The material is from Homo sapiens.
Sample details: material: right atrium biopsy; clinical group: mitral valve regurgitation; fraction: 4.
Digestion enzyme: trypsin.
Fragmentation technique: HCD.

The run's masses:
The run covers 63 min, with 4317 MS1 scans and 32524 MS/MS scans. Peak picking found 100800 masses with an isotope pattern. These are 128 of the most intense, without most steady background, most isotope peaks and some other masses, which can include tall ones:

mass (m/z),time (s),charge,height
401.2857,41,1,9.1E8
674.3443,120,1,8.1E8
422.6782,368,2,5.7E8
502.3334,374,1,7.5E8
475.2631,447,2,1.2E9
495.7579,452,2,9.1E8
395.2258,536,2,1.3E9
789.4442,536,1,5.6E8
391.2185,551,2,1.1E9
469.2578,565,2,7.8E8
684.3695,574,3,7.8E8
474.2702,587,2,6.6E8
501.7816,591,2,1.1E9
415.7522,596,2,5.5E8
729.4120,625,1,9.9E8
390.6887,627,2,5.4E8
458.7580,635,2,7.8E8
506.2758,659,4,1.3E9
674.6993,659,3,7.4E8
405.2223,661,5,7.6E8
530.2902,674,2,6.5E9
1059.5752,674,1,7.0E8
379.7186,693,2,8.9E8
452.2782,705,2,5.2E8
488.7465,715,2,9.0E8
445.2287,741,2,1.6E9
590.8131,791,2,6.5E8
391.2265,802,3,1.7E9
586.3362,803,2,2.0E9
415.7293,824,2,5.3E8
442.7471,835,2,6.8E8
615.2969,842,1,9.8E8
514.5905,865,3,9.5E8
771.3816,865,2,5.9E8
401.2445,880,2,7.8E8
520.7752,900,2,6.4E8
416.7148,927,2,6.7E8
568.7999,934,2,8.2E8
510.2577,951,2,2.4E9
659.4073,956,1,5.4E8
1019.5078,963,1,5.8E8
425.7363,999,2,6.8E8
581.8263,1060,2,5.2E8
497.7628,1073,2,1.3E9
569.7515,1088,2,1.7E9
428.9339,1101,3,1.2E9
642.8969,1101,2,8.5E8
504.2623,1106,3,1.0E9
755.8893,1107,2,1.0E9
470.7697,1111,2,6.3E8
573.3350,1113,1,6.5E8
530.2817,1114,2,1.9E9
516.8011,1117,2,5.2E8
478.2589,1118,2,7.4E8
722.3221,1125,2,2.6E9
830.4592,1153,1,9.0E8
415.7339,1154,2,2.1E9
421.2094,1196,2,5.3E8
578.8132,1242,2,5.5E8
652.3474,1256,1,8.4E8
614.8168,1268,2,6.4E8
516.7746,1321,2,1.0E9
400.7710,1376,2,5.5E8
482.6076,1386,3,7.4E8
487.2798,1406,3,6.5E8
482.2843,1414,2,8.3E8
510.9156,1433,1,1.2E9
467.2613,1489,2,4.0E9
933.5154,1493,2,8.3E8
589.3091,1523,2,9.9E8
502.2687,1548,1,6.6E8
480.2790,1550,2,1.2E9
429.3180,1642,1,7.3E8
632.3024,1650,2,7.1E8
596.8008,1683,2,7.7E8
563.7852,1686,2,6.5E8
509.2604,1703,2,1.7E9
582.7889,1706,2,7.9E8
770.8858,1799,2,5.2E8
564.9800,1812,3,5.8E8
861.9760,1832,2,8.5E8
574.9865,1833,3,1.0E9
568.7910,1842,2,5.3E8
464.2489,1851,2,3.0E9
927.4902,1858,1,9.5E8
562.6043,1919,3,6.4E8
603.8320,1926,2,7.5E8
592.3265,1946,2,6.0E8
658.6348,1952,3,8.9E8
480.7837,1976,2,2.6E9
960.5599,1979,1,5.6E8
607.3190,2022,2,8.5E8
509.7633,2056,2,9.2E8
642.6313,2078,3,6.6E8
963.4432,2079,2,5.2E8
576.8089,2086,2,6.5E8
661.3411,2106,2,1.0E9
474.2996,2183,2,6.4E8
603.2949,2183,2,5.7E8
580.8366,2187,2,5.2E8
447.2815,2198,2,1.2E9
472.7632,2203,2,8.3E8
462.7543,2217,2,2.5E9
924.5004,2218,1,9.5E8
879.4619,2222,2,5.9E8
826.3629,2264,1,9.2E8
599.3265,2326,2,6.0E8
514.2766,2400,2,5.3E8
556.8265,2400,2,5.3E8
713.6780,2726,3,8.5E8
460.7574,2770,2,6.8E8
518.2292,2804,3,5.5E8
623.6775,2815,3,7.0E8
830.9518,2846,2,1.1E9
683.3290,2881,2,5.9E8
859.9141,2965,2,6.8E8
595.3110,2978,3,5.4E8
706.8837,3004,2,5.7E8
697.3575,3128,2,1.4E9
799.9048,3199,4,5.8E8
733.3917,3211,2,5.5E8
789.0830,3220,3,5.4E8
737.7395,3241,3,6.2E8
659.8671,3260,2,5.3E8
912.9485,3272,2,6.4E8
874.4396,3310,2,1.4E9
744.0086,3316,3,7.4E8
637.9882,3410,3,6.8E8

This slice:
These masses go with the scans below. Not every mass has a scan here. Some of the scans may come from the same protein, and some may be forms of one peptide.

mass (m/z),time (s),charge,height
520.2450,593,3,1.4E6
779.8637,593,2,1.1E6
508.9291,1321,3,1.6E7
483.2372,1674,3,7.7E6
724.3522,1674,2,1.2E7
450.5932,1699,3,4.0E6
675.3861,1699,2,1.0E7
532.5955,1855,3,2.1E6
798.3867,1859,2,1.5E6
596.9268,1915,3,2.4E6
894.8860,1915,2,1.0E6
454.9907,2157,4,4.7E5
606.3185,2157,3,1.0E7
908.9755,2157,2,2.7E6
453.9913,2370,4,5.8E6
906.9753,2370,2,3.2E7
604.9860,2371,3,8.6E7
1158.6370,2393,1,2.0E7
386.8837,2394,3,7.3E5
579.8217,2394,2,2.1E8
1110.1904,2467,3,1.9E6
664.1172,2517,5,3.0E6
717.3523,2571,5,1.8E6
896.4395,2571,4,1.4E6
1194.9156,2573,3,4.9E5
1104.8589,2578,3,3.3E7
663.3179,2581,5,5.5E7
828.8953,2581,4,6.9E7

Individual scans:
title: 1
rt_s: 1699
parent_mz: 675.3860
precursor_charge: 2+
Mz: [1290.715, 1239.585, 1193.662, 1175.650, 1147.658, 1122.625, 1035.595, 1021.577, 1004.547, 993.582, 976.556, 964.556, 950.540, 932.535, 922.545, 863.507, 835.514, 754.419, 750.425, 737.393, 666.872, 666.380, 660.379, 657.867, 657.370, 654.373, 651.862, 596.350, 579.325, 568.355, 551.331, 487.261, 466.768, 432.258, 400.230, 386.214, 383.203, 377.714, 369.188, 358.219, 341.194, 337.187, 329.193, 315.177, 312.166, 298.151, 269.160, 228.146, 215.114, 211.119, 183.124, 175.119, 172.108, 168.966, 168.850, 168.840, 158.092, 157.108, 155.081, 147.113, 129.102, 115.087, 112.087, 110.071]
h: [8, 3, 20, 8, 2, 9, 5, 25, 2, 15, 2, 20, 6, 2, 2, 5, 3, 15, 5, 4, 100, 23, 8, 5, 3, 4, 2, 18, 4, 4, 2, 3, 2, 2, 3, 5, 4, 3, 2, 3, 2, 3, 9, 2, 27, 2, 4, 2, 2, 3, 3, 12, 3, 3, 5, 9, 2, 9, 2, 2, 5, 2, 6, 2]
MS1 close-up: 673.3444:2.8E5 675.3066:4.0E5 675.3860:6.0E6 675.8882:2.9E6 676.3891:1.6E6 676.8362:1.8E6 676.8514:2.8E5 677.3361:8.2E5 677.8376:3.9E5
Peak labels: Imm-R-NH3 (112.087) | int. PG (155.081) | y1-H2O (157.108) | y1-NH3 (158.092) | y1 (175.119) | b2-NH3 (211.119) | y2-NH3 (215.114) | b2 (228.146) | b3-NH3 (298.151) | y3-NH3 (312.166) | b3 (315.177) | y3 (329.193) | a4 (358.219) | b4-NH3 (369.188) | y8^2+ (377.714) | y4-NH3 (383.203) | b4 (386.214) | y4 (400.230) | b9^2+ (432.258) | b10-H2O^2+ (466.768) | y5 (487.261) | a6 (568.355) | b6-NH3 (579.325) | b6 (596.350) | y7 (657.370) | precursor-H2O^2+ (666.380) | precursor-NH3^2+ (666.872) | y8-NH3 (737.393) | b8 (750.425) | y8 (754.419) | a9 (835.514) | b9 (863.507) | a10 (922.545) | b10-H2O (932.535) | b10 (950.540) | y10 (964.556) | a11 (993.582) | b11-NH3 (1004.547) | b11 (1021.577) | y11 (1035.595) | y12 (1122.625) | a13 (1147.658) | b13 (1175.650) | y13 (1193.662)
Best candidate: RASAPLPGLSAPGR (99%)

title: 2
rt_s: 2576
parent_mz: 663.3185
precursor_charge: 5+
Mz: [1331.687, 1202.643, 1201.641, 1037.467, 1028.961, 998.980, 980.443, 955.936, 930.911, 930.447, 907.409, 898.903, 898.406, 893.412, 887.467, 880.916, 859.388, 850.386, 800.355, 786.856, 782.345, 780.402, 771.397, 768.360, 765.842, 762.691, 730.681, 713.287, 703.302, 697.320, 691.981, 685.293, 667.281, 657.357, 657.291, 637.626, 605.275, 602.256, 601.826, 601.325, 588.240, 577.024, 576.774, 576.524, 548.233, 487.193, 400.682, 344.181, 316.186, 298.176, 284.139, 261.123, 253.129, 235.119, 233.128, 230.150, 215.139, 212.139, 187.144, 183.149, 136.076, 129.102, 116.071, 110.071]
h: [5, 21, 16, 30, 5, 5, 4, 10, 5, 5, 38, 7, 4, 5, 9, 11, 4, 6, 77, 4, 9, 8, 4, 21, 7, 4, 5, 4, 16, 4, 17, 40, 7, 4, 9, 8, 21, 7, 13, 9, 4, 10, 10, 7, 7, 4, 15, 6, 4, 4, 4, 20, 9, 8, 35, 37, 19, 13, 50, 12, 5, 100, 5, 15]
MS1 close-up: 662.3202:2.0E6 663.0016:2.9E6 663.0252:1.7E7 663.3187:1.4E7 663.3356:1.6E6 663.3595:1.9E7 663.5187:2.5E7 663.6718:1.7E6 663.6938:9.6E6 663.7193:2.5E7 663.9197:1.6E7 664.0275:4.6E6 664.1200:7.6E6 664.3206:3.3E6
Peak labels: Imm-H (110.071) | y1 (116.071) | Imm-Y (136.076) | b2-H2O (212.139) | b2 (230.150) | y2-H2O (235.119) | y2 (253.129) | y7^2+ (400.682) | int. GYEH (487.193) | int. PTGYE (548.233) | y5 (602.256) | y6-H2O (685.293) | b18^3+ (697.320) | y6 (703.302) | b20^3+ (768.360) | y7-H2O (782.345) | y7 (800.355)
Best candidate: TKPYPWGDGNHTLFHNSHVNPLPTGYEHP (90%)

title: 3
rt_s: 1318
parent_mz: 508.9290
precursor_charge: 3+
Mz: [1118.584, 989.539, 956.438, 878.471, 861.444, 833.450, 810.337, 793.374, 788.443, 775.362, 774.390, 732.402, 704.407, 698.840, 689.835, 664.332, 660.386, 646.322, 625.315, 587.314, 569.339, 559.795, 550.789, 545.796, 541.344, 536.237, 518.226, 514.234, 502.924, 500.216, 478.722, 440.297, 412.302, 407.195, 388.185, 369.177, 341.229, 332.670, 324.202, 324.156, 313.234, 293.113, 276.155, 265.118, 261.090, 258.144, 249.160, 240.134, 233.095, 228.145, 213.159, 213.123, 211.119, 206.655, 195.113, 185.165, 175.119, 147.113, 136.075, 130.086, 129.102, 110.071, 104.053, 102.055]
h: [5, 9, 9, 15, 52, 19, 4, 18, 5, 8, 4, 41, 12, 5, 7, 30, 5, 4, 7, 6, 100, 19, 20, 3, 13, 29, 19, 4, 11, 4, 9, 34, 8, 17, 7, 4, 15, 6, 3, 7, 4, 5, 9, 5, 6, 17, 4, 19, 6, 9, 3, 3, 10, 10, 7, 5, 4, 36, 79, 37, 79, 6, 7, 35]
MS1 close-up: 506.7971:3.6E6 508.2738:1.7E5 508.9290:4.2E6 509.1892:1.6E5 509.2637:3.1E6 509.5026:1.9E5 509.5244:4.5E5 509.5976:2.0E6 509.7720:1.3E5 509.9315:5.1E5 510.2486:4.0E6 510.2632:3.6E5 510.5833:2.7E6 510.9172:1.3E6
Peak labels: Imm-E (102.055) | Imm-M (104.053) | y1-H2O (129.102) | y1-NH3 (130.086) | Imm-Y (136.075) | y1 (147.113) | int. IV-CO (185.165) | b2-NH3 (211.119) | int. IV (213.159) | b2 (228.145) | int. EM-CO (233.095) | y2-H2O (258.144) | int. EM (261.090) | int. EY-CO (265.118) | y2 (276.155) | int. EY (293.113) | a3 (313.234) | y5-NH3^2+ (324.156) | b3-NH3 (324.202) | y5^2+ (332.670) | b3 (341.229) | y6-H2O^2+ (388.185) | y3 (407.195) | a4 (412.302) | b4 (440.297) | y7^2+ (478.722) | precursor-H2O^3+ (502.924) | y4-H2O (518.226) | y4 (536.237) | a5 (541.344) | b9-H2O^2+ (550.789) | b9^2+ (559.795) | b5 (569.339) | b10^2+ (625.315) | y5-H2O (646.322) | y5 (664.332) | b11^2+ (689.835) | a6 (704.407) | b6 (732.402) | y6-H2O (775.362) | y6 (793.374) | a7 (833.450) | b7 (861.444) | y7 (956.438) | b8 (989.539) | b9 (1118.584)
Best candidate: ARIVEYEKEMEK (99%)

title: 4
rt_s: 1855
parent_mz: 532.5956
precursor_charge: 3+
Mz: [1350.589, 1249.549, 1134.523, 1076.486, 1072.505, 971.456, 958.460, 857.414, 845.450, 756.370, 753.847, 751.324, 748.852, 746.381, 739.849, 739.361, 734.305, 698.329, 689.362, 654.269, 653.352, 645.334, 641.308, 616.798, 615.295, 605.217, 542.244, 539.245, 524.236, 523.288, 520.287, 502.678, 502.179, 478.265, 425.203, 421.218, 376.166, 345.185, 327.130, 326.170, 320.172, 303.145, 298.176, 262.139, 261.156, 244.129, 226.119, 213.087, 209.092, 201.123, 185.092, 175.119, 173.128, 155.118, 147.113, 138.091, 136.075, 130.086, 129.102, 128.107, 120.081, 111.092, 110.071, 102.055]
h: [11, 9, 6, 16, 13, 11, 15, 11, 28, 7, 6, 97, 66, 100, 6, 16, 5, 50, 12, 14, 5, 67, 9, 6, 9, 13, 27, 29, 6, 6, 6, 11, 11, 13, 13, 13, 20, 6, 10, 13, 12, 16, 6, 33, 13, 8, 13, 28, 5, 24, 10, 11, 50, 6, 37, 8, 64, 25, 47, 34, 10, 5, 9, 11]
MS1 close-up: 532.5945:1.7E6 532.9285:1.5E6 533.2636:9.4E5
Peak labels: y1-H2O (129.102) | y1-NH3 (130.086) | Imm-Y (136.075) | y1 (147.113) | a2 (173.128) | int. DP-CO (185.092) | b2 (201.123) | int. DP (213.087) | y2-H2O (244.129) | y2 (262.139) | int. YR (320.172) | int. PLD (326.170) | int. PDN (327.130) | y6^2+ (376.166) | int. TYR (421.218) | y3 (425.203) | b4 (520.287) | y4 (539.245) | int. PDNYD (605.217) | y10^2+ (616.798) | y5 (654.269) | y11^2+ (698.329) | y6-NH3 (734.305) | y12-H2O^2+ (739.849) | y12^2+ (748.852) | y6 (751.324) | b7 (845.450) | y9 (1076.486)
Best candidate: VTYRPLDPDNYDK (99%)

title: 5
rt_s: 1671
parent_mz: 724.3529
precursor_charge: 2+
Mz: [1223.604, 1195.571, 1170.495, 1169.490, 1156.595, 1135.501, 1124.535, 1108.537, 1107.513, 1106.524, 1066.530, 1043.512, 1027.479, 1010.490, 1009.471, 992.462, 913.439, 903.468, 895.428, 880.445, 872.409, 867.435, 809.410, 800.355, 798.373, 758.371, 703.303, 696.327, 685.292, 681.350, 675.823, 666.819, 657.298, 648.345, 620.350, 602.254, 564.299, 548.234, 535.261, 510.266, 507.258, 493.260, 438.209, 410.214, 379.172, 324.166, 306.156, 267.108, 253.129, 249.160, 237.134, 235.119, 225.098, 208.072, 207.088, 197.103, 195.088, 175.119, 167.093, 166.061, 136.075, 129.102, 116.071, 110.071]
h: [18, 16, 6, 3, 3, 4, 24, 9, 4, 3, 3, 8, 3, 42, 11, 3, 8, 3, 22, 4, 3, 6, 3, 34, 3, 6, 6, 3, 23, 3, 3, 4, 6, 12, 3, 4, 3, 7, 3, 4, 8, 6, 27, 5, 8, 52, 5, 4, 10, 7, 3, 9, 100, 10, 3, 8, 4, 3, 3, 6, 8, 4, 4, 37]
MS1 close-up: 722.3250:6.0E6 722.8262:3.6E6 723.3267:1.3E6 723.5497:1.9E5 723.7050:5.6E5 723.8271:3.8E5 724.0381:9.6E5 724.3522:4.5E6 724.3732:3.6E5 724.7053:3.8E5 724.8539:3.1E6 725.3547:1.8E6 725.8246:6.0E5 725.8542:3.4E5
Against scan 2, this peptide measures about 1864.86 Da lighter. Shared peaks include scan 2's y1, y2, y5, y6 and y7.
Peak labels: Imm-H (110.071) | y1 (116.071) | Imm-Y (136.075) | a2 (197.103) | b2-H2O (207.088) | b2 (225.098) | y2-H2O (235.119) | int. HV (237.134) | y2 (253.129) | int. EH (267.108) | b3-H2O (306.156) | b3 (324.166) | a4 (410.214) | b4 (438.209) | b5 (535.261) | int. PTGYE (548.234) | y5 (602.254) | a6 (620.350) | b6 (648.345) | b12^2+ (666.819) | y6-H2O (685.292) | y6 (703.303) | y7 (800.355) | y8-H2O (895.428) | b9 (903.468) | y8 (913.439) | y9 (1010.490) | b10 (1066.530) | y10-H2O (1106.524) | y10-NH3 (1107.513) | y10 (1124.535) | b11 (1195.571) | y11 (1223.604)
Best candidate: SHVNPLPTGYEHP (99%)

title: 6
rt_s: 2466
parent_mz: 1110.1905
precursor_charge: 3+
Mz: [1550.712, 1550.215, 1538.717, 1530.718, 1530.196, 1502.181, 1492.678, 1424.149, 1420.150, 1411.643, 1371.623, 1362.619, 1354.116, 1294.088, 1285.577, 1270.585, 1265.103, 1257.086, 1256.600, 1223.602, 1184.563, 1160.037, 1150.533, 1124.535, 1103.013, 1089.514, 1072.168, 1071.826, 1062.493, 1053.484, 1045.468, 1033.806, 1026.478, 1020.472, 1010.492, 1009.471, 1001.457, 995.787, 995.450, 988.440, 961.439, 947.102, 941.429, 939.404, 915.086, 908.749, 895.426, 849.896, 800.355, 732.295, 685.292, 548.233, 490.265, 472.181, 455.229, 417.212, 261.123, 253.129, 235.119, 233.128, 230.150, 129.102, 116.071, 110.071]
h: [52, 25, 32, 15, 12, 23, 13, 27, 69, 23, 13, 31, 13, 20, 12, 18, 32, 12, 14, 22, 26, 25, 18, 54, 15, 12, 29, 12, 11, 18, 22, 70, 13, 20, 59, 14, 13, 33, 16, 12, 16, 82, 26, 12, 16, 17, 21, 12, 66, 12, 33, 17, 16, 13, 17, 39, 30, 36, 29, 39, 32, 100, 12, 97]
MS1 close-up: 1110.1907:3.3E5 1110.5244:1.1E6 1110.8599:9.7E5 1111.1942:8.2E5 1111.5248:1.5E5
Peak labels: Imm-H (110.071) | y1 (116.071) | b2 (230.150) | int. PY-CO (233.128) | y2-H2O (235.119) | y2 (253.129) | int. PY (261.123) | int. PW[Oxidation]GD (472.181) | b4 (490.265) | int. PTGYE (548.233) | y6-H2O (685.292) | int. PYPW[Oxidation]GD (732.295) | y7 (800.355) | y15^2+ (849.896) | y8-H2O (895.426) | b16^2+ (941.429) | b8 (961.439) | y26^3+ (1001.457) | y9 (1010.492) | y27^3+ (1033.806) | b18^2+ (1053.484) | b19^2+ (1103.013) | y10 (1124.535) | b20^2+ (1160.037) | y21^2+ (1184.563) | y11 (1223.602) | b22-NH3^2+ (1256.600) | b22^2+ (1265.103) | y23^2+ (1270.585) | y24-H2O^2+ (1362.619) | y24^2+ (1371.623) | y25-NH3^2+ (1411.643) | y25^2+ (1420.150) | y26-H2O^2+ (1492.678) | b27-NH3^2+ (1530.196) | b27^2+ (1538.717) | y27^2+ (1550.215) | y27^2+ isotope (1550.712)
Best candidate: TKPYPW[Oxidation]GDGNHTLFHNSHVNPLPTGYEHP (40%)

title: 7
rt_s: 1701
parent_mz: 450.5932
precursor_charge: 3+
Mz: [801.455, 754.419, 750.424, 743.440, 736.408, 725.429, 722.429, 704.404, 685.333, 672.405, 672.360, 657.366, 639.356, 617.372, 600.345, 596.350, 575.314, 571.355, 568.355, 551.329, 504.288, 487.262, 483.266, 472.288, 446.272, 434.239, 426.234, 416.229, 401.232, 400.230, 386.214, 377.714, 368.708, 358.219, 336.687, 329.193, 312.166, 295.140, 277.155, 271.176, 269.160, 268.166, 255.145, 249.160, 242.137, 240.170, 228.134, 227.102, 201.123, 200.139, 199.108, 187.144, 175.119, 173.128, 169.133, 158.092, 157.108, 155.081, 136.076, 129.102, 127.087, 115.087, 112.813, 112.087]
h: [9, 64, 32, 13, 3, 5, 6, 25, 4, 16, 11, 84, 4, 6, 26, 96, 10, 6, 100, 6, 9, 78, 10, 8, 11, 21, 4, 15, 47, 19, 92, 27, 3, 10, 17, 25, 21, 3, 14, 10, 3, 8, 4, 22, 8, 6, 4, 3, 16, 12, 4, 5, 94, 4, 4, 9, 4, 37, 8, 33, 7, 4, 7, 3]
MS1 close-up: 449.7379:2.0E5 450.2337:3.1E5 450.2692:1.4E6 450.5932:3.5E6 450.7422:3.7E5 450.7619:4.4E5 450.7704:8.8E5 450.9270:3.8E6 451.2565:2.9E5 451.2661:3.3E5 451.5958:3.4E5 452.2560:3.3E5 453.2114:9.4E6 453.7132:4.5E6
The same neutral mass as scan 1, in a different charge state and at about the same time. Shared peaks include scan 1's b8, y1, y3, y4, y5, y7, y8 and y8^2+.
Peak labels: Imm-R-NH3 (112.087) | int. PG-CO (127.087) | int. PG (155.081) | y1-H2O (157.108) | b3^2+ (158.092) | int. LS-CO (173.128) | y1 (175.119) | int. LS (201.123) | b5^2+ (242.137) | int. LPG (268.166) | y3-NH3 (312.166) | y3 (329.193) | a4 (358.219) | y8-H2O^2+ (368.708) | y8^2+ (377.714) | b4 (386.214) | y4 (400.230) | int. PGLSA (426.234) | b5 (483.266) | y5 (487.262) | a6 (568.355) | b6 (596.350) | y6 (600.345) | y7-H2O (639.356) | y7 (657.366) | a8 (722.429) | y8-H2O (736.408) | b8 (750.424) | y8 (754.419)
Best candidate: RASAPLPGLSAPGR (99%)

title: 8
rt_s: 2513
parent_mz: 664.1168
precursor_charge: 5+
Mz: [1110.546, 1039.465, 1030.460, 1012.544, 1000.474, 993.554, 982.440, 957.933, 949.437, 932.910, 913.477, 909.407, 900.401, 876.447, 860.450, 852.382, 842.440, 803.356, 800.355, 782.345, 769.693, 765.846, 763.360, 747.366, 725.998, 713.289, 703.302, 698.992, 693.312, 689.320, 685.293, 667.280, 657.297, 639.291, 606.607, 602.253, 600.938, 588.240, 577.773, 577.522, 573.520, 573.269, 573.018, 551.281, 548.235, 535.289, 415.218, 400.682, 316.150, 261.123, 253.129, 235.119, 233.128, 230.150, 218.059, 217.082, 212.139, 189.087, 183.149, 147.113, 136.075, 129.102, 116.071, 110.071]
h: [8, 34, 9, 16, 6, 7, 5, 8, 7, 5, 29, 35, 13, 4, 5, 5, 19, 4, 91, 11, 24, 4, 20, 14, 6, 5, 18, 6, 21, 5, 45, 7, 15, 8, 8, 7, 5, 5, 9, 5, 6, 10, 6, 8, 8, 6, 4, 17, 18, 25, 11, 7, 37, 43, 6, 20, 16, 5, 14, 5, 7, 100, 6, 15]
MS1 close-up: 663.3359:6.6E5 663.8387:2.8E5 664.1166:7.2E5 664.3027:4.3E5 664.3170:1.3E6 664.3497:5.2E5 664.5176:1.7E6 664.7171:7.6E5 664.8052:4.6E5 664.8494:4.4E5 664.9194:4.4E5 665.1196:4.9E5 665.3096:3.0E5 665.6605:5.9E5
Peak labels: Imm-H (110.071) | y1 (116.071) | Imm-Y (136.075) | b2-H2O (212.139) | b2 (230.150) | y2-H2O (235.119) | y2 (253.129) | y7^2+ (400.682) | int. PTGYE (548.235) | y5 (602.253) | y6-H2O (685.293) | y6 (703.302) | b20^3+ (769.693) | y7-H2O (782.345) | y7 (800.355) | b8 (949.437)
Best candidate: TKPYPW[Trp->Kynurenin]GDGNHTLFHNSHVNPLPTGYEHP (35%)

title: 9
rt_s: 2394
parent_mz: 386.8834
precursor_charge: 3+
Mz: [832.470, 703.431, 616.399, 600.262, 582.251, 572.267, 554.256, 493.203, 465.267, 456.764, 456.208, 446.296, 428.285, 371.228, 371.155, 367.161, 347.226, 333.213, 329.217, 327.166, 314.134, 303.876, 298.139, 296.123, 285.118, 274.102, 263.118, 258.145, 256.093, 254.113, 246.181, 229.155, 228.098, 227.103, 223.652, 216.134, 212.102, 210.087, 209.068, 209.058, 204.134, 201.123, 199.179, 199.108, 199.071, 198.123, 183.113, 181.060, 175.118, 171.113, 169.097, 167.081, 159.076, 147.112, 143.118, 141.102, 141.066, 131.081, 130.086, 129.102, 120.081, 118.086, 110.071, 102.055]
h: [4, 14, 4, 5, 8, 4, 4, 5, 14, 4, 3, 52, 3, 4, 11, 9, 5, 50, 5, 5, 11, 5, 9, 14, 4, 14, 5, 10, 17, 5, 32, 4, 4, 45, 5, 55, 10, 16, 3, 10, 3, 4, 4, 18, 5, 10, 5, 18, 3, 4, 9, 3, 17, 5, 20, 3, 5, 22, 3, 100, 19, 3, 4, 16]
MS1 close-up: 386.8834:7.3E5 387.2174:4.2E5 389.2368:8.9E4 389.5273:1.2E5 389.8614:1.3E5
Peak labels: Imm-E (102.055) | y1 (118.086) | a2 (131.081) | b2-H2O (141.066) | b2 (159.076) | b3-H2O (212.102) | y4^2+ (223.652) | y2-NH3 (229.155) | y2 (246.181) | int. ESG-H2O (256.093) | int. SGL (258.145) | int. ESG (274.102) | int. PES-H2O (296.123) | int. APE (298.139) | int. PES (314.134) | b4 (327.166) | int. LSK (329.217) | y3 (333.213) | int. PESG (371.155) | int. SGLL (371.228) | y4-H2O (428.285) | y4 (446.296) | b5 (456.208) | y9^2+ (465.267) | a7 (572.267) | b7-H2O (582.251) | b7 (600.262) | y6 (616.399) | y7 (703.431) | y8 (832.470)
Best candidate: ASAPESGLLSKV (99%)

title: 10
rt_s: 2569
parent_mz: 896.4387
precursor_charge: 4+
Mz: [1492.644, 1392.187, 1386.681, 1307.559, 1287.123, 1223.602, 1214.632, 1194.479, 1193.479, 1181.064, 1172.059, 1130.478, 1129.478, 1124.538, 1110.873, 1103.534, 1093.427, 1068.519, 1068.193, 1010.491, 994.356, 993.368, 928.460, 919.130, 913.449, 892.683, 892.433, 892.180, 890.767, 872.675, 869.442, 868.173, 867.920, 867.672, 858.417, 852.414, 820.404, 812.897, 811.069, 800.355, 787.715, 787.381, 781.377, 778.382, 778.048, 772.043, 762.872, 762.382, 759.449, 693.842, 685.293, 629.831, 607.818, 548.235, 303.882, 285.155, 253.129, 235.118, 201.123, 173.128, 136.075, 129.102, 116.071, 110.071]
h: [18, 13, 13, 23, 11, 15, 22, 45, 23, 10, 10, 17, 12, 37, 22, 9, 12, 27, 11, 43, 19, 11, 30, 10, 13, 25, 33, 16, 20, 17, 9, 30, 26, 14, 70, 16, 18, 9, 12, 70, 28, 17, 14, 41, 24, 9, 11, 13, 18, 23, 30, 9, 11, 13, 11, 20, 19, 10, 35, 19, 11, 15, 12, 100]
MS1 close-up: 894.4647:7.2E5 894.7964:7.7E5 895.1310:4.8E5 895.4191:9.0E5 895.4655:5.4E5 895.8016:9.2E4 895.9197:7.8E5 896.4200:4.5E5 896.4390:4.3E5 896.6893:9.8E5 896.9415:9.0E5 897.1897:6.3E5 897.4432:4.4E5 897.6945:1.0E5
Against scan 2, the neutral mass is about 270.17 Da heavier. Shared peaks include scan 2's y1, y2 and y7. Moved by the same mass, divided by the ion's charge: that scan's b18^3+ to 787.381 (b20^3+ here), b20^3+ to 858.417 (b22^3+ here).
Peak labels: Imm-H (110.071) | y1 (116.071) | Imm-Y (136.075) | y2-H2O (235.118) | y2 (253.129) | int. PTGYE (548.235) | b10^2+ (607.818) | y6-H2O (685.293) | b12^2+ (693.842) | b6 (759.449) | y14^2+ (781.377) | b20^3+ (787.381) | b20^3+ isotope (787.715) | y7 (800.355) | b14^2+ (812.897) | b21^3+ (820.404) | b22^3+ (858.417) | b15^2+ (869.442) | b23^3+ (890.767) | precursor-NH3^4+ (892.180) | precursor-NH3^4+ isotope (892.433) | precursor-NH3^4+ 2nd isotope (892.683) | y8 (913.449) | b24^3+ (928.460) | y9 (1010.491) | b18^2+ (1068.519) | b19-NH3^2+ (1103.534) | b29^3+ (1110.873) | y10 (1124.538) | b20-NH3^2+ (1172.059) | b10 (1214.632) | y11 (1223.602) | b22^2+ (1287.123) | b12 (1386.681) | b24^2+ (1392.187)
Best candidate: IRTKPYPWGDGN[Deamidated]HTLFHNSHVNPLPTGYEHP (95%)

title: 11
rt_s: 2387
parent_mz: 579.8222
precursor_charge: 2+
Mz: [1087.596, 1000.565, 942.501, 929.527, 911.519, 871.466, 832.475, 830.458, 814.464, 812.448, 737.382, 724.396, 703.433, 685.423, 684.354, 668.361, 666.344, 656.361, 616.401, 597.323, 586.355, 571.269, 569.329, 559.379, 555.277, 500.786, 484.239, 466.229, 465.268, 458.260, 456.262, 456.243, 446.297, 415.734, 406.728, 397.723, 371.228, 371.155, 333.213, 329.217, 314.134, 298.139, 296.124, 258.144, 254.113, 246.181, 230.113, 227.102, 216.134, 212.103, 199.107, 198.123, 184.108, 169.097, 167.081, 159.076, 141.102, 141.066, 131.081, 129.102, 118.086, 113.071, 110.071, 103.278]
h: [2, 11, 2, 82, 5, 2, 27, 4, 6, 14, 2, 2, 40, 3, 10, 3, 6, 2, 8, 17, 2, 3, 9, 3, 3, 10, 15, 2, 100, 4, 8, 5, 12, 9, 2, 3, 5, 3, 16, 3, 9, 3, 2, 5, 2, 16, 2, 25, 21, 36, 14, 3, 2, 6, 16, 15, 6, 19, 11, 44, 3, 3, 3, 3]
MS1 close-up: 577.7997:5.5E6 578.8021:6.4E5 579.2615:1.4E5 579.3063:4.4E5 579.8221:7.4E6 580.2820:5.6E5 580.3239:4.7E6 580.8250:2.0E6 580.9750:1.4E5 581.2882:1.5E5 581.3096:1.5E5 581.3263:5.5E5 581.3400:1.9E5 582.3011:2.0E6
Same neutral mass as scan 9, at another charge and at about the same time. Recurring here: that scan's y1, y2, y3, y4, y6, y7, y8 and y9^2+.
Peak labels: y1 (118.086) | a2 (131.081) | b2-H2O (141.066) | int. AP-CO (141.102) | b2 (159.076) | int. AP (169.097) | int. SK-H2O (198.123) | int. PE-CO (199.107) | b3-H2O (212.103) | int. SK (216.134) | int. PE (227.102) | b3 (230.113) | y2 (246.181) | int. SGL (258.144) | int. PES-H2O (296.124) | int. APE (298.139) | int. PES (314.134) | int. LSK (329.217) | y3 (333.213) | int. PESG (371.155) | int. SGLL (371.228) | y4 (446.297) | y9-H2O^2+ (456.262) | y9^2+ (465.268) | int. PESGL (484.239) | y10^2+ (500.786) | y5 (559.379) | int. PESGLL (597.323) | y6 (616.401) | y7-H2O (685.423) | y7 (703.433) | y8-H2O (814.464) | y8 (832.475) | y9-H2O (911.519) | y9 (929.527) | y10 (1000.565) | y11 (1087.596)
Best candidate: ASAPESGLLSKV (99%)

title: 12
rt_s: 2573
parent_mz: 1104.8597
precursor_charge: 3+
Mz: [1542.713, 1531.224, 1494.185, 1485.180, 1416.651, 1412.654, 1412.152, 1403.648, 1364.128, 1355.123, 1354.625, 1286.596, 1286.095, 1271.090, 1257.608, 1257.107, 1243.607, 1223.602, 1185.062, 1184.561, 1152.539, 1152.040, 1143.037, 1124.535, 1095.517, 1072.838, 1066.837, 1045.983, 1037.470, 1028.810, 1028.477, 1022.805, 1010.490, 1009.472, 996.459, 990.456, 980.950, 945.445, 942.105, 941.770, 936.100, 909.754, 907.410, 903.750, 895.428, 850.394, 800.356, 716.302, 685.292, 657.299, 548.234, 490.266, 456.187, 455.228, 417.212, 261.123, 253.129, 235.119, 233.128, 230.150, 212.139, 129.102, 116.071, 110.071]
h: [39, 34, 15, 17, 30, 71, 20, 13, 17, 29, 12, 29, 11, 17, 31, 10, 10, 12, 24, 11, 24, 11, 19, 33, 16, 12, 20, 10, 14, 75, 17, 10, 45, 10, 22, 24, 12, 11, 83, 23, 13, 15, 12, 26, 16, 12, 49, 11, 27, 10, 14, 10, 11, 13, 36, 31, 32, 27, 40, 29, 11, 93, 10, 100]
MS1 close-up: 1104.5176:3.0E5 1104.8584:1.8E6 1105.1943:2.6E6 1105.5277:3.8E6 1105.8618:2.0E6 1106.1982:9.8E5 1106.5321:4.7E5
The same neutral mass as scan 2, at another charge and at about the same time. Shared peaks include scan 2's b2, y1, y2 and y7.
Peak labels: Imm-H (110.071) | y1 (116.071) | b2-H2O (212.139) | b2 (230.150) | y2-H2O (235.119) | y2 (253.129) | int. PWGD (456.187) | b4 (490.266) | int. PTGYE (548.234) | y6-H2O (685.292) | int. PYPWGD (716.302) | y7 (800.356) | y8-H2O (895.428) | b8 (945.445) | y9 (1010.490) | y27^3+ (1028.477) | y10 (1124.535) | b20-H2O^2+ (1143.037) | b20^2+ (1152.040) | b20^2+ isotope (1152.539) | y21^2+ (1184.561) | y21^2+ isotope (1185.062) | y11 (1223.602) | b22^2+ (1257.107) | b12 (1354.625) | y24-NH3^2+ (1355.123) | y25-NH3^2+ (1403.648) | y25^2+ (1412.152) | y26-NH3^2+ (1485.180)
Best candidate: TKPYPWGDGNHTLFHNSHVNPLPTGYEHP (90%)

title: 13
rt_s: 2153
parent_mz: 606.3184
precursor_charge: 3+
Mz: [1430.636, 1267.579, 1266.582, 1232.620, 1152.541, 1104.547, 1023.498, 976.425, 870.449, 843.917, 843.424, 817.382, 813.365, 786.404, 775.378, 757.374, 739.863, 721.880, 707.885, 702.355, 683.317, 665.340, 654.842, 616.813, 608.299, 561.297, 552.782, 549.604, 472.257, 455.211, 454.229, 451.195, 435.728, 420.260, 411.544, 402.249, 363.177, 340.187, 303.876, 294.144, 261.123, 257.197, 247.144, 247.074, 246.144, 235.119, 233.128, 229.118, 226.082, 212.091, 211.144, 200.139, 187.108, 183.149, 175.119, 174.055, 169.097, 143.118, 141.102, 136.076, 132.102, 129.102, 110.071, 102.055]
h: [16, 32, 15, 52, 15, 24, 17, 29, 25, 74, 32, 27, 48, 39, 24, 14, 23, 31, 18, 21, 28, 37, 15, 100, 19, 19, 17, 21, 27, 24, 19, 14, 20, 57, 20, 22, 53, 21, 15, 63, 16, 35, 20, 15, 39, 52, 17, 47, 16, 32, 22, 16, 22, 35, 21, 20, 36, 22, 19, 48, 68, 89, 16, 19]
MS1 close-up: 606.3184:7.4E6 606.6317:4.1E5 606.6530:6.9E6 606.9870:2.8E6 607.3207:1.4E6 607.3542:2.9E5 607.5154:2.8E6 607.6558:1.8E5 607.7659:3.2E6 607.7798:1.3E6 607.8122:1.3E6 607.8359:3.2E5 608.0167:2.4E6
Peak labels: Imm-E (102.055) | Imm-H (110.071) | b2^2+ (129.102) | y1 (132.102) | Imm-Y (136.076) | int. PI-CO (183.149) | int. PI (211.144) | y2-NH3 (229.118) | int. YP-CO (233.128) | int. PH (235.119) | y2 (246.144) | b2 (257.197) | int. YP (261.123) | int. PIE (340.187) | int. PHQ (363.177) | b3-H2O (402.249) | b3 (420.260) | b6^2+ (435.728) | int. PYW[Trp->Kynurenin] (451.195) | int. PIEN (454.229) | b8^2+ (552.782) | b9-NH3^2+ (608.299) | b9^2+ (616.813) | b10^2+ (665.340) | int. PHQPIE (702.355) | b11^2+ (721.880) | b12^2+ (786.404) | int. PYW[Trp->Kynurenin]PHQ (813.365) | b13^2+ (843.424) | b6 (870.449) | b9 (1232.620)
Best candidate: KKYPYW[Trp->Kynurenin]PHQPIENL (85%)

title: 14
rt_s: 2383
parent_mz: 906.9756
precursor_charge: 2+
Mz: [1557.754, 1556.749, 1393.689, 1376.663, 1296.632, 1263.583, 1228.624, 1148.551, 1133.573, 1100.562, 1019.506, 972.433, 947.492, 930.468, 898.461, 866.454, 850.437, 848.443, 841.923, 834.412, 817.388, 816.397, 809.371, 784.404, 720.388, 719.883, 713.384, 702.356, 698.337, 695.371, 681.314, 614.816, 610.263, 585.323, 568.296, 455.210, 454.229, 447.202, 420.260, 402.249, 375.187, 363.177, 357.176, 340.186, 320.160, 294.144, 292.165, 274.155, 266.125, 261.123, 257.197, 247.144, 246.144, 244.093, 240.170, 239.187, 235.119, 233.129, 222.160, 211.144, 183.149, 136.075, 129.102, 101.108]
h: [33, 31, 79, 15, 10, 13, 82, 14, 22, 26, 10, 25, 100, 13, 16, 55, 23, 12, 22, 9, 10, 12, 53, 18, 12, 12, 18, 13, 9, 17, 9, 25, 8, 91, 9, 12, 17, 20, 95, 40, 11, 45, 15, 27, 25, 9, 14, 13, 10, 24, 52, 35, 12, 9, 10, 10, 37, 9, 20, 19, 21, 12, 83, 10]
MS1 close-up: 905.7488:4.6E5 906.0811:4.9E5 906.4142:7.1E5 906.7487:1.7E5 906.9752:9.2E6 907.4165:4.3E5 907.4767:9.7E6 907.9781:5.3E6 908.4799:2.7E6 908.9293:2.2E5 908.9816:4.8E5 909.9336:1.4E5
Compared with scan 13, this peptide measures about 4.00 Da lighter. The peaks in common include scan 13's b2, b3 and y2. Shifted by that mass, divided by the ion's charge: that scan's b6 to 866.454, b9 to 1228.624, b9^2+ to 614.816, b11^2+ to 719.883, b12^2+ to 784.404.
Peak labels: a1 (101.108) | Imm-Y (136.075) | int. PI-CO (183.149) | int. PI (211.144) | int. YP-CO (233.129) | int. PH (235.119) | b2-H2O (239.187) | b2-NH3 (240.170) | int. EN (244.093) | y2 (246.144) | b2 (257.197) | int. YP (261.123) | int. HQ (266.125) | int. KY (292.165) | int. PIE (340.186) | y3-H2O (357.176) | int. PHQ (363.177) | y3 (375.187) | b3-H2O (402.249) | b3 (420.260) | int. PYW (447.202) | int. PIEN (454.229) | y5-NH3 (568.296) | y5 (585.323) | int. YPYW (610.263) | b9^2+ (614.816) | int. PYWPH (681.314) | y6-H2O (695.371) | int. PHQPIE (702.356) | y6 (713.384) | b11^2+ (719.883) | b11^2+ isotope (720.388) | b12^2+ (784.404) | int. PYWPHQ (809.371) | y13-NH3^2+ (834.412) | b6-H2O (848.443) | y7 (850.437) | b6 (866.454) | precursor-NH3^2+ (898.461) | y8-NH3 (930.468) | y8 (947.492) | b8 (1100.562) | y9 (1133.573) | b9 (1228.624) | y10 (1296.632) | y11-NH3 (1376.663) | y11 (1393.689) | y12 (1556.749) | y12 isotope (1557.754)
Best candidate: KKYPYWPHQPIENL (99%)

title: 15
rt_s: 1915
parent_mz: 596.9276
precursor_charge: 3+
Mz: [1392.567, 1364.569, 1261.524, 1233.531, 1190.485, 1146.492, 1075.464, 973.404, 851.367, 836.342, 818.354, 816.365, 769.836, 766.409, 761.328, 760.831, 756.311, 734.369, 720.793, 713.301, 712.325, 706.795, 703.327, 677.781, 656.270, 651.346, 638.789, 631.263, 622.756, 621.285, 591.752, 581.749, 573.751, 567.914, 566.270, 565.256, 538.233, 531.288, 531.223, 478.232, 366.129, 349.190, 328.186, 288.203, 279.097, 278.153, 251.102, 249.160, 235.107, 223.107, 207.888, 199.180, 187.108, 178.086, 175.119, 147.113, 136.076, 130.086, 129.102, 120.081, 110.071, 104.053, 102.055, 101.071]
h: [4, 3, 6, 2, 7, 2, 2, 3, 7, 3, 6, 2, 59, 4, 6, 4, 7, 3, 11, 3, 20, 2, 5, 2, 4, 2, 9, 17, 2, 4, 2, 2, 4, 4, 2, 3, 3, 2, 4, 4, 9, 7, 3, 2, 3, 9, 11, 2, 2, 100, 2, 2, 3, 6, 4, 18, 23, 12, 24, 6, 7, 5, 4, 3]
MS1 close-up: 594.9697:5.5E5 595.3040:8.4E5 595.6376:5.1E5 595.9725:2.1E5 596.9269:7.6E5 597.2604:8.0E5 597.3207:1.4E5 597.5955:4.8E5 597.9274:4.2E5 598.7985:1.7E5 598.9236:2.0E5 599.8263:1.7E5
Peak labels: Imm-E (102.055) | Imm-M (104.053) | Imm-H (110.071) | Imm-F (120.081) | y1-H2O (129.102) | y1-NH3 (130.086) | Imm-Y (136.076) | y1 (147.113) | a2 (223.107) | b2 (251.102) | y2 (278.153) | int. YD (279.097) | y3 (349.190) | b3 (366.129) | y4 (478.232) | y9^2+ (565.256) | int. DFFR (566.270) | y13^3+ (567.914) | b9^2+ (591.752) | y10^2+ (638.789) | b10^2+ (656.270) | y11^2+ (712.325) | b11^2+ (720.793) | b12^2+ (756.311) | y12-H2O^2+ (760.831) | y12-NH3^2+ (761.328) | y12^2+ (769.836) | b6 (816.365) | y7 (836.342) | y13^2+ (851.367) | y8 (973.404)
Best candidate: SYDFFRHDNEEAMK (99%)

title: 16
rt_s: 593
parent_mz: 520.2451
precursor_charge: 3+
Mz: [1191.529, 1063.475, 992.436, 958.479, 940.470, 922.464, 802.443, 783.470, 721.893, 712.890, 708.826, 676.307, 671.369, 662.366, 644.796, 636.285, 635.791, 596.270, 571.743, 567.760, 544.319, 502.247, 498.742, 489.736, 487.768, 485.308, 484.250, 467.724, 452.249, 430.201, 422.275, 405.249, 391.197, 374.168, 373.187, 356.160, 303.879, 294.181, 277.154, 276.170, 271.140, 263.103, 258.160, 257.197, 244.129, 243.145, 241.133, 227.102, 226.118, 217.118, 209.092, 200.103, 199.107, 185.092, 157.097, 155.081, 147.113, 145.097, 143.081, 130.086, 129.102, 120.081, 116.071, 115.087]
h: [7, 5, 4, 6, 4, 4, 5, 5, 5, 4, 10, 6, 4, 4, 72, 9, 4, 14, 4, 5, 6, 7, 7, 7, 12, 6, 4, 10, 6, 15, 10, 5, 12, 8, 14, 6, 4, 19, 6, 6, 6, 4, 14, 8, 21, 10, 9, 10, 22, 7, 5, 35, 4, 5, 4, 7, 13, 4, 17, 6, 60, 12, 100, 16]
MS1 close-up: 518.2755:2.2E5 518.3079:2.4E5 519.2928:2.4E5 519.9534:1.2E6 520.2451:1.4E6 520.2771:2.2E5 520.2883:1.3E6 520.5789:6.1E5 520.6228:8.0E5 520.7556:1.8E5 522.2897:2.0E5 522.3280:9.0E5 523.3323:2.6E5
Peak labels: a2 (115.087) | y1-H2O (129.102) | y1-NH3 (130.086) | b2 (143.081) | y1 (147.113) | b3 (200.103) | int. GAP (226.118) | a4 (243.145) | b4 (271.140) | y10^2+ (567.760) | y11^2+ (596.270) | y12-H2O^2+ (635.791) | y12-NH3^2+ (636.285) | y12^2+ (644.796) | y6 (676.307) | y14^2+ (708.826) | y8 (992.436) | y9 (1063.475) | y11 (1191.529)
Best candidate: AAGAPGAAC[Carbamidomethyl]RPGC[Carbamidomethyl]SQK (99%)

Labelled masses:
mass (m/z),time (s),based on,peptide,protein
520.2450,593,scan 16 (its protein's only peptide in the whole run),AAGAPGAAC[Carbamidomethyl]RPGC[Carbamidomethyl]SQK,PPP1R3D (rests on one peptide)
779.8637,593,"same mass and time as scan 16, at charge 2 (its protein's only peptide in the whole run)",AAGAPGAAC[Carbamidomethyl]RPGC[Carbamidomethyl]SQK,PPP1R3D (rests on one peptide)
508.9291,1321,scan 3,ARIVEYEKEMEK,ATP5PD
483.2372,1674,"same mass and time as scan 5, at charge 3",SHVNPLPTGYEHP,COX6A2
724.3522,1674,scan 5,SHVNPLPTGYEHP,COX6A2
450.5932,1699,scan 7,RASAPLPGLSAPGR,HSPB6
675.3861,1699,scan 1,RASAPLPGLSAPGR,HSPB6
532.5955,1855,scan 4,VTYRPLDPDNYDK,PFKFB2
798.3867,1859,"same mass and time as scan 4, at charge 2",VTYRPLDPDNYDK,PFKFB2
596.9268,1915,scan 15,SYDFFRHDNEEAMK,PFKFB2
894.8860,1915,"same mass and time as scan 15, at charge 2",SYDFFRHDNEEAMK,PFKFB2
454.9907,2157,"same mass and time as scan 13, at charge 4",KKYPYW[Trp->Kynurenin]PHQPIENL,ATP5PD
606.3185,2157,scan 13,KKYPYW[Trp->Kynurenin]PHQPIENL,ATP5PD
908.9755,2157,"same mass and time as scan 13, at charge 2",KKYPYW[Trp->Kynurenin]PHQPIENL,ATP5PD
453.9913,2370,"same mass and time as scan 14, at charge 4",KKYPYWPHQPIENL,ATP5PD
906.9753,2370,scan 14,KKYPYWPHQPIENL,ATP5PD
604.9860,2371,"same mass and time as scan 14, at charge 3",KKYPYWPHQPIENL,ATP5PD
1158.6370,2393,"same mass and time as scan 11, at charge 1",ASAPESGLLSKV,ISOC1
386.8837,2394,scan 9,ASAPESGLLSKV,ISOC1
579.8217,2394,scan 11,ASAPESGLLSKV,ISOC1
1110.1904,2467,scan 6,TKPYPW[Oxidation]GDGNHTLFHNSHVNPLPTGYEHP (only a guess),"COX6A2, if the peptide is right"
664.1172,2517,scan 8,TKPYPW[Trp->Kynurenin]GDGNHTLFHNSHVNPLPTGYEHP (only a guess),"COX6A2, if the peptide is right"
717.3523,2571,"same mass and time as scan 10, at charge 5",IRTKPYPWGDGN[Deamidated]HTLFHNSHVNPLPTGYEHP,COX6A2
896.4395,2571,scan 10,IRTKPYPWGDGN[Deamidated]HTLFHNSHVNPLPTGYEHP,COX6A2
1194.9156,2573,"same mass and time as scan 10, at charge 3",IRTKPYPWGDGN[Deamidated]HTLFHNSHVNPLPTGYEHP,COX6A2
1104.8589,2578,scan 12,TKPYPWGDGNHTLFHNSHVNPLPTGYEHP,COX6A2
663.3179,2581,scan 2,TKPYPWGDGNHTLFHNSHVNPLPTGYEHP,COX6A2
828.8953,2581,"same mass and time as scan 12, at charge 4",TKPYPWGDGNHTLFHNSHVNPLPTGYEHP,COX6A2

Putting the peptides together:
- Scans 2, 5, 10 and 12: 3 peptides of Cytochrome c oxidase subunit 6A2, mitochondrial (COX6A2, Q02221). These scans cover residues 67-97 of its 97 residues. Scans 6 and 8 may belong here too.
- Scans 3, 13 and 14: 2 peptides of ATP synthase peripheral stalk subunit d, mitochondrial (ATP5PD, O75947). These scans cover residues 110-121 and 148-161 of its 161 residues.
- Scans 4 and 15: 2 peptides of 6-phosphofructo-2-kinase/fructose-2,6-bisphosphatase 2 (PFKFB2, O60825). These scans cover residues 87-100 and 199-211 of its 505 residues.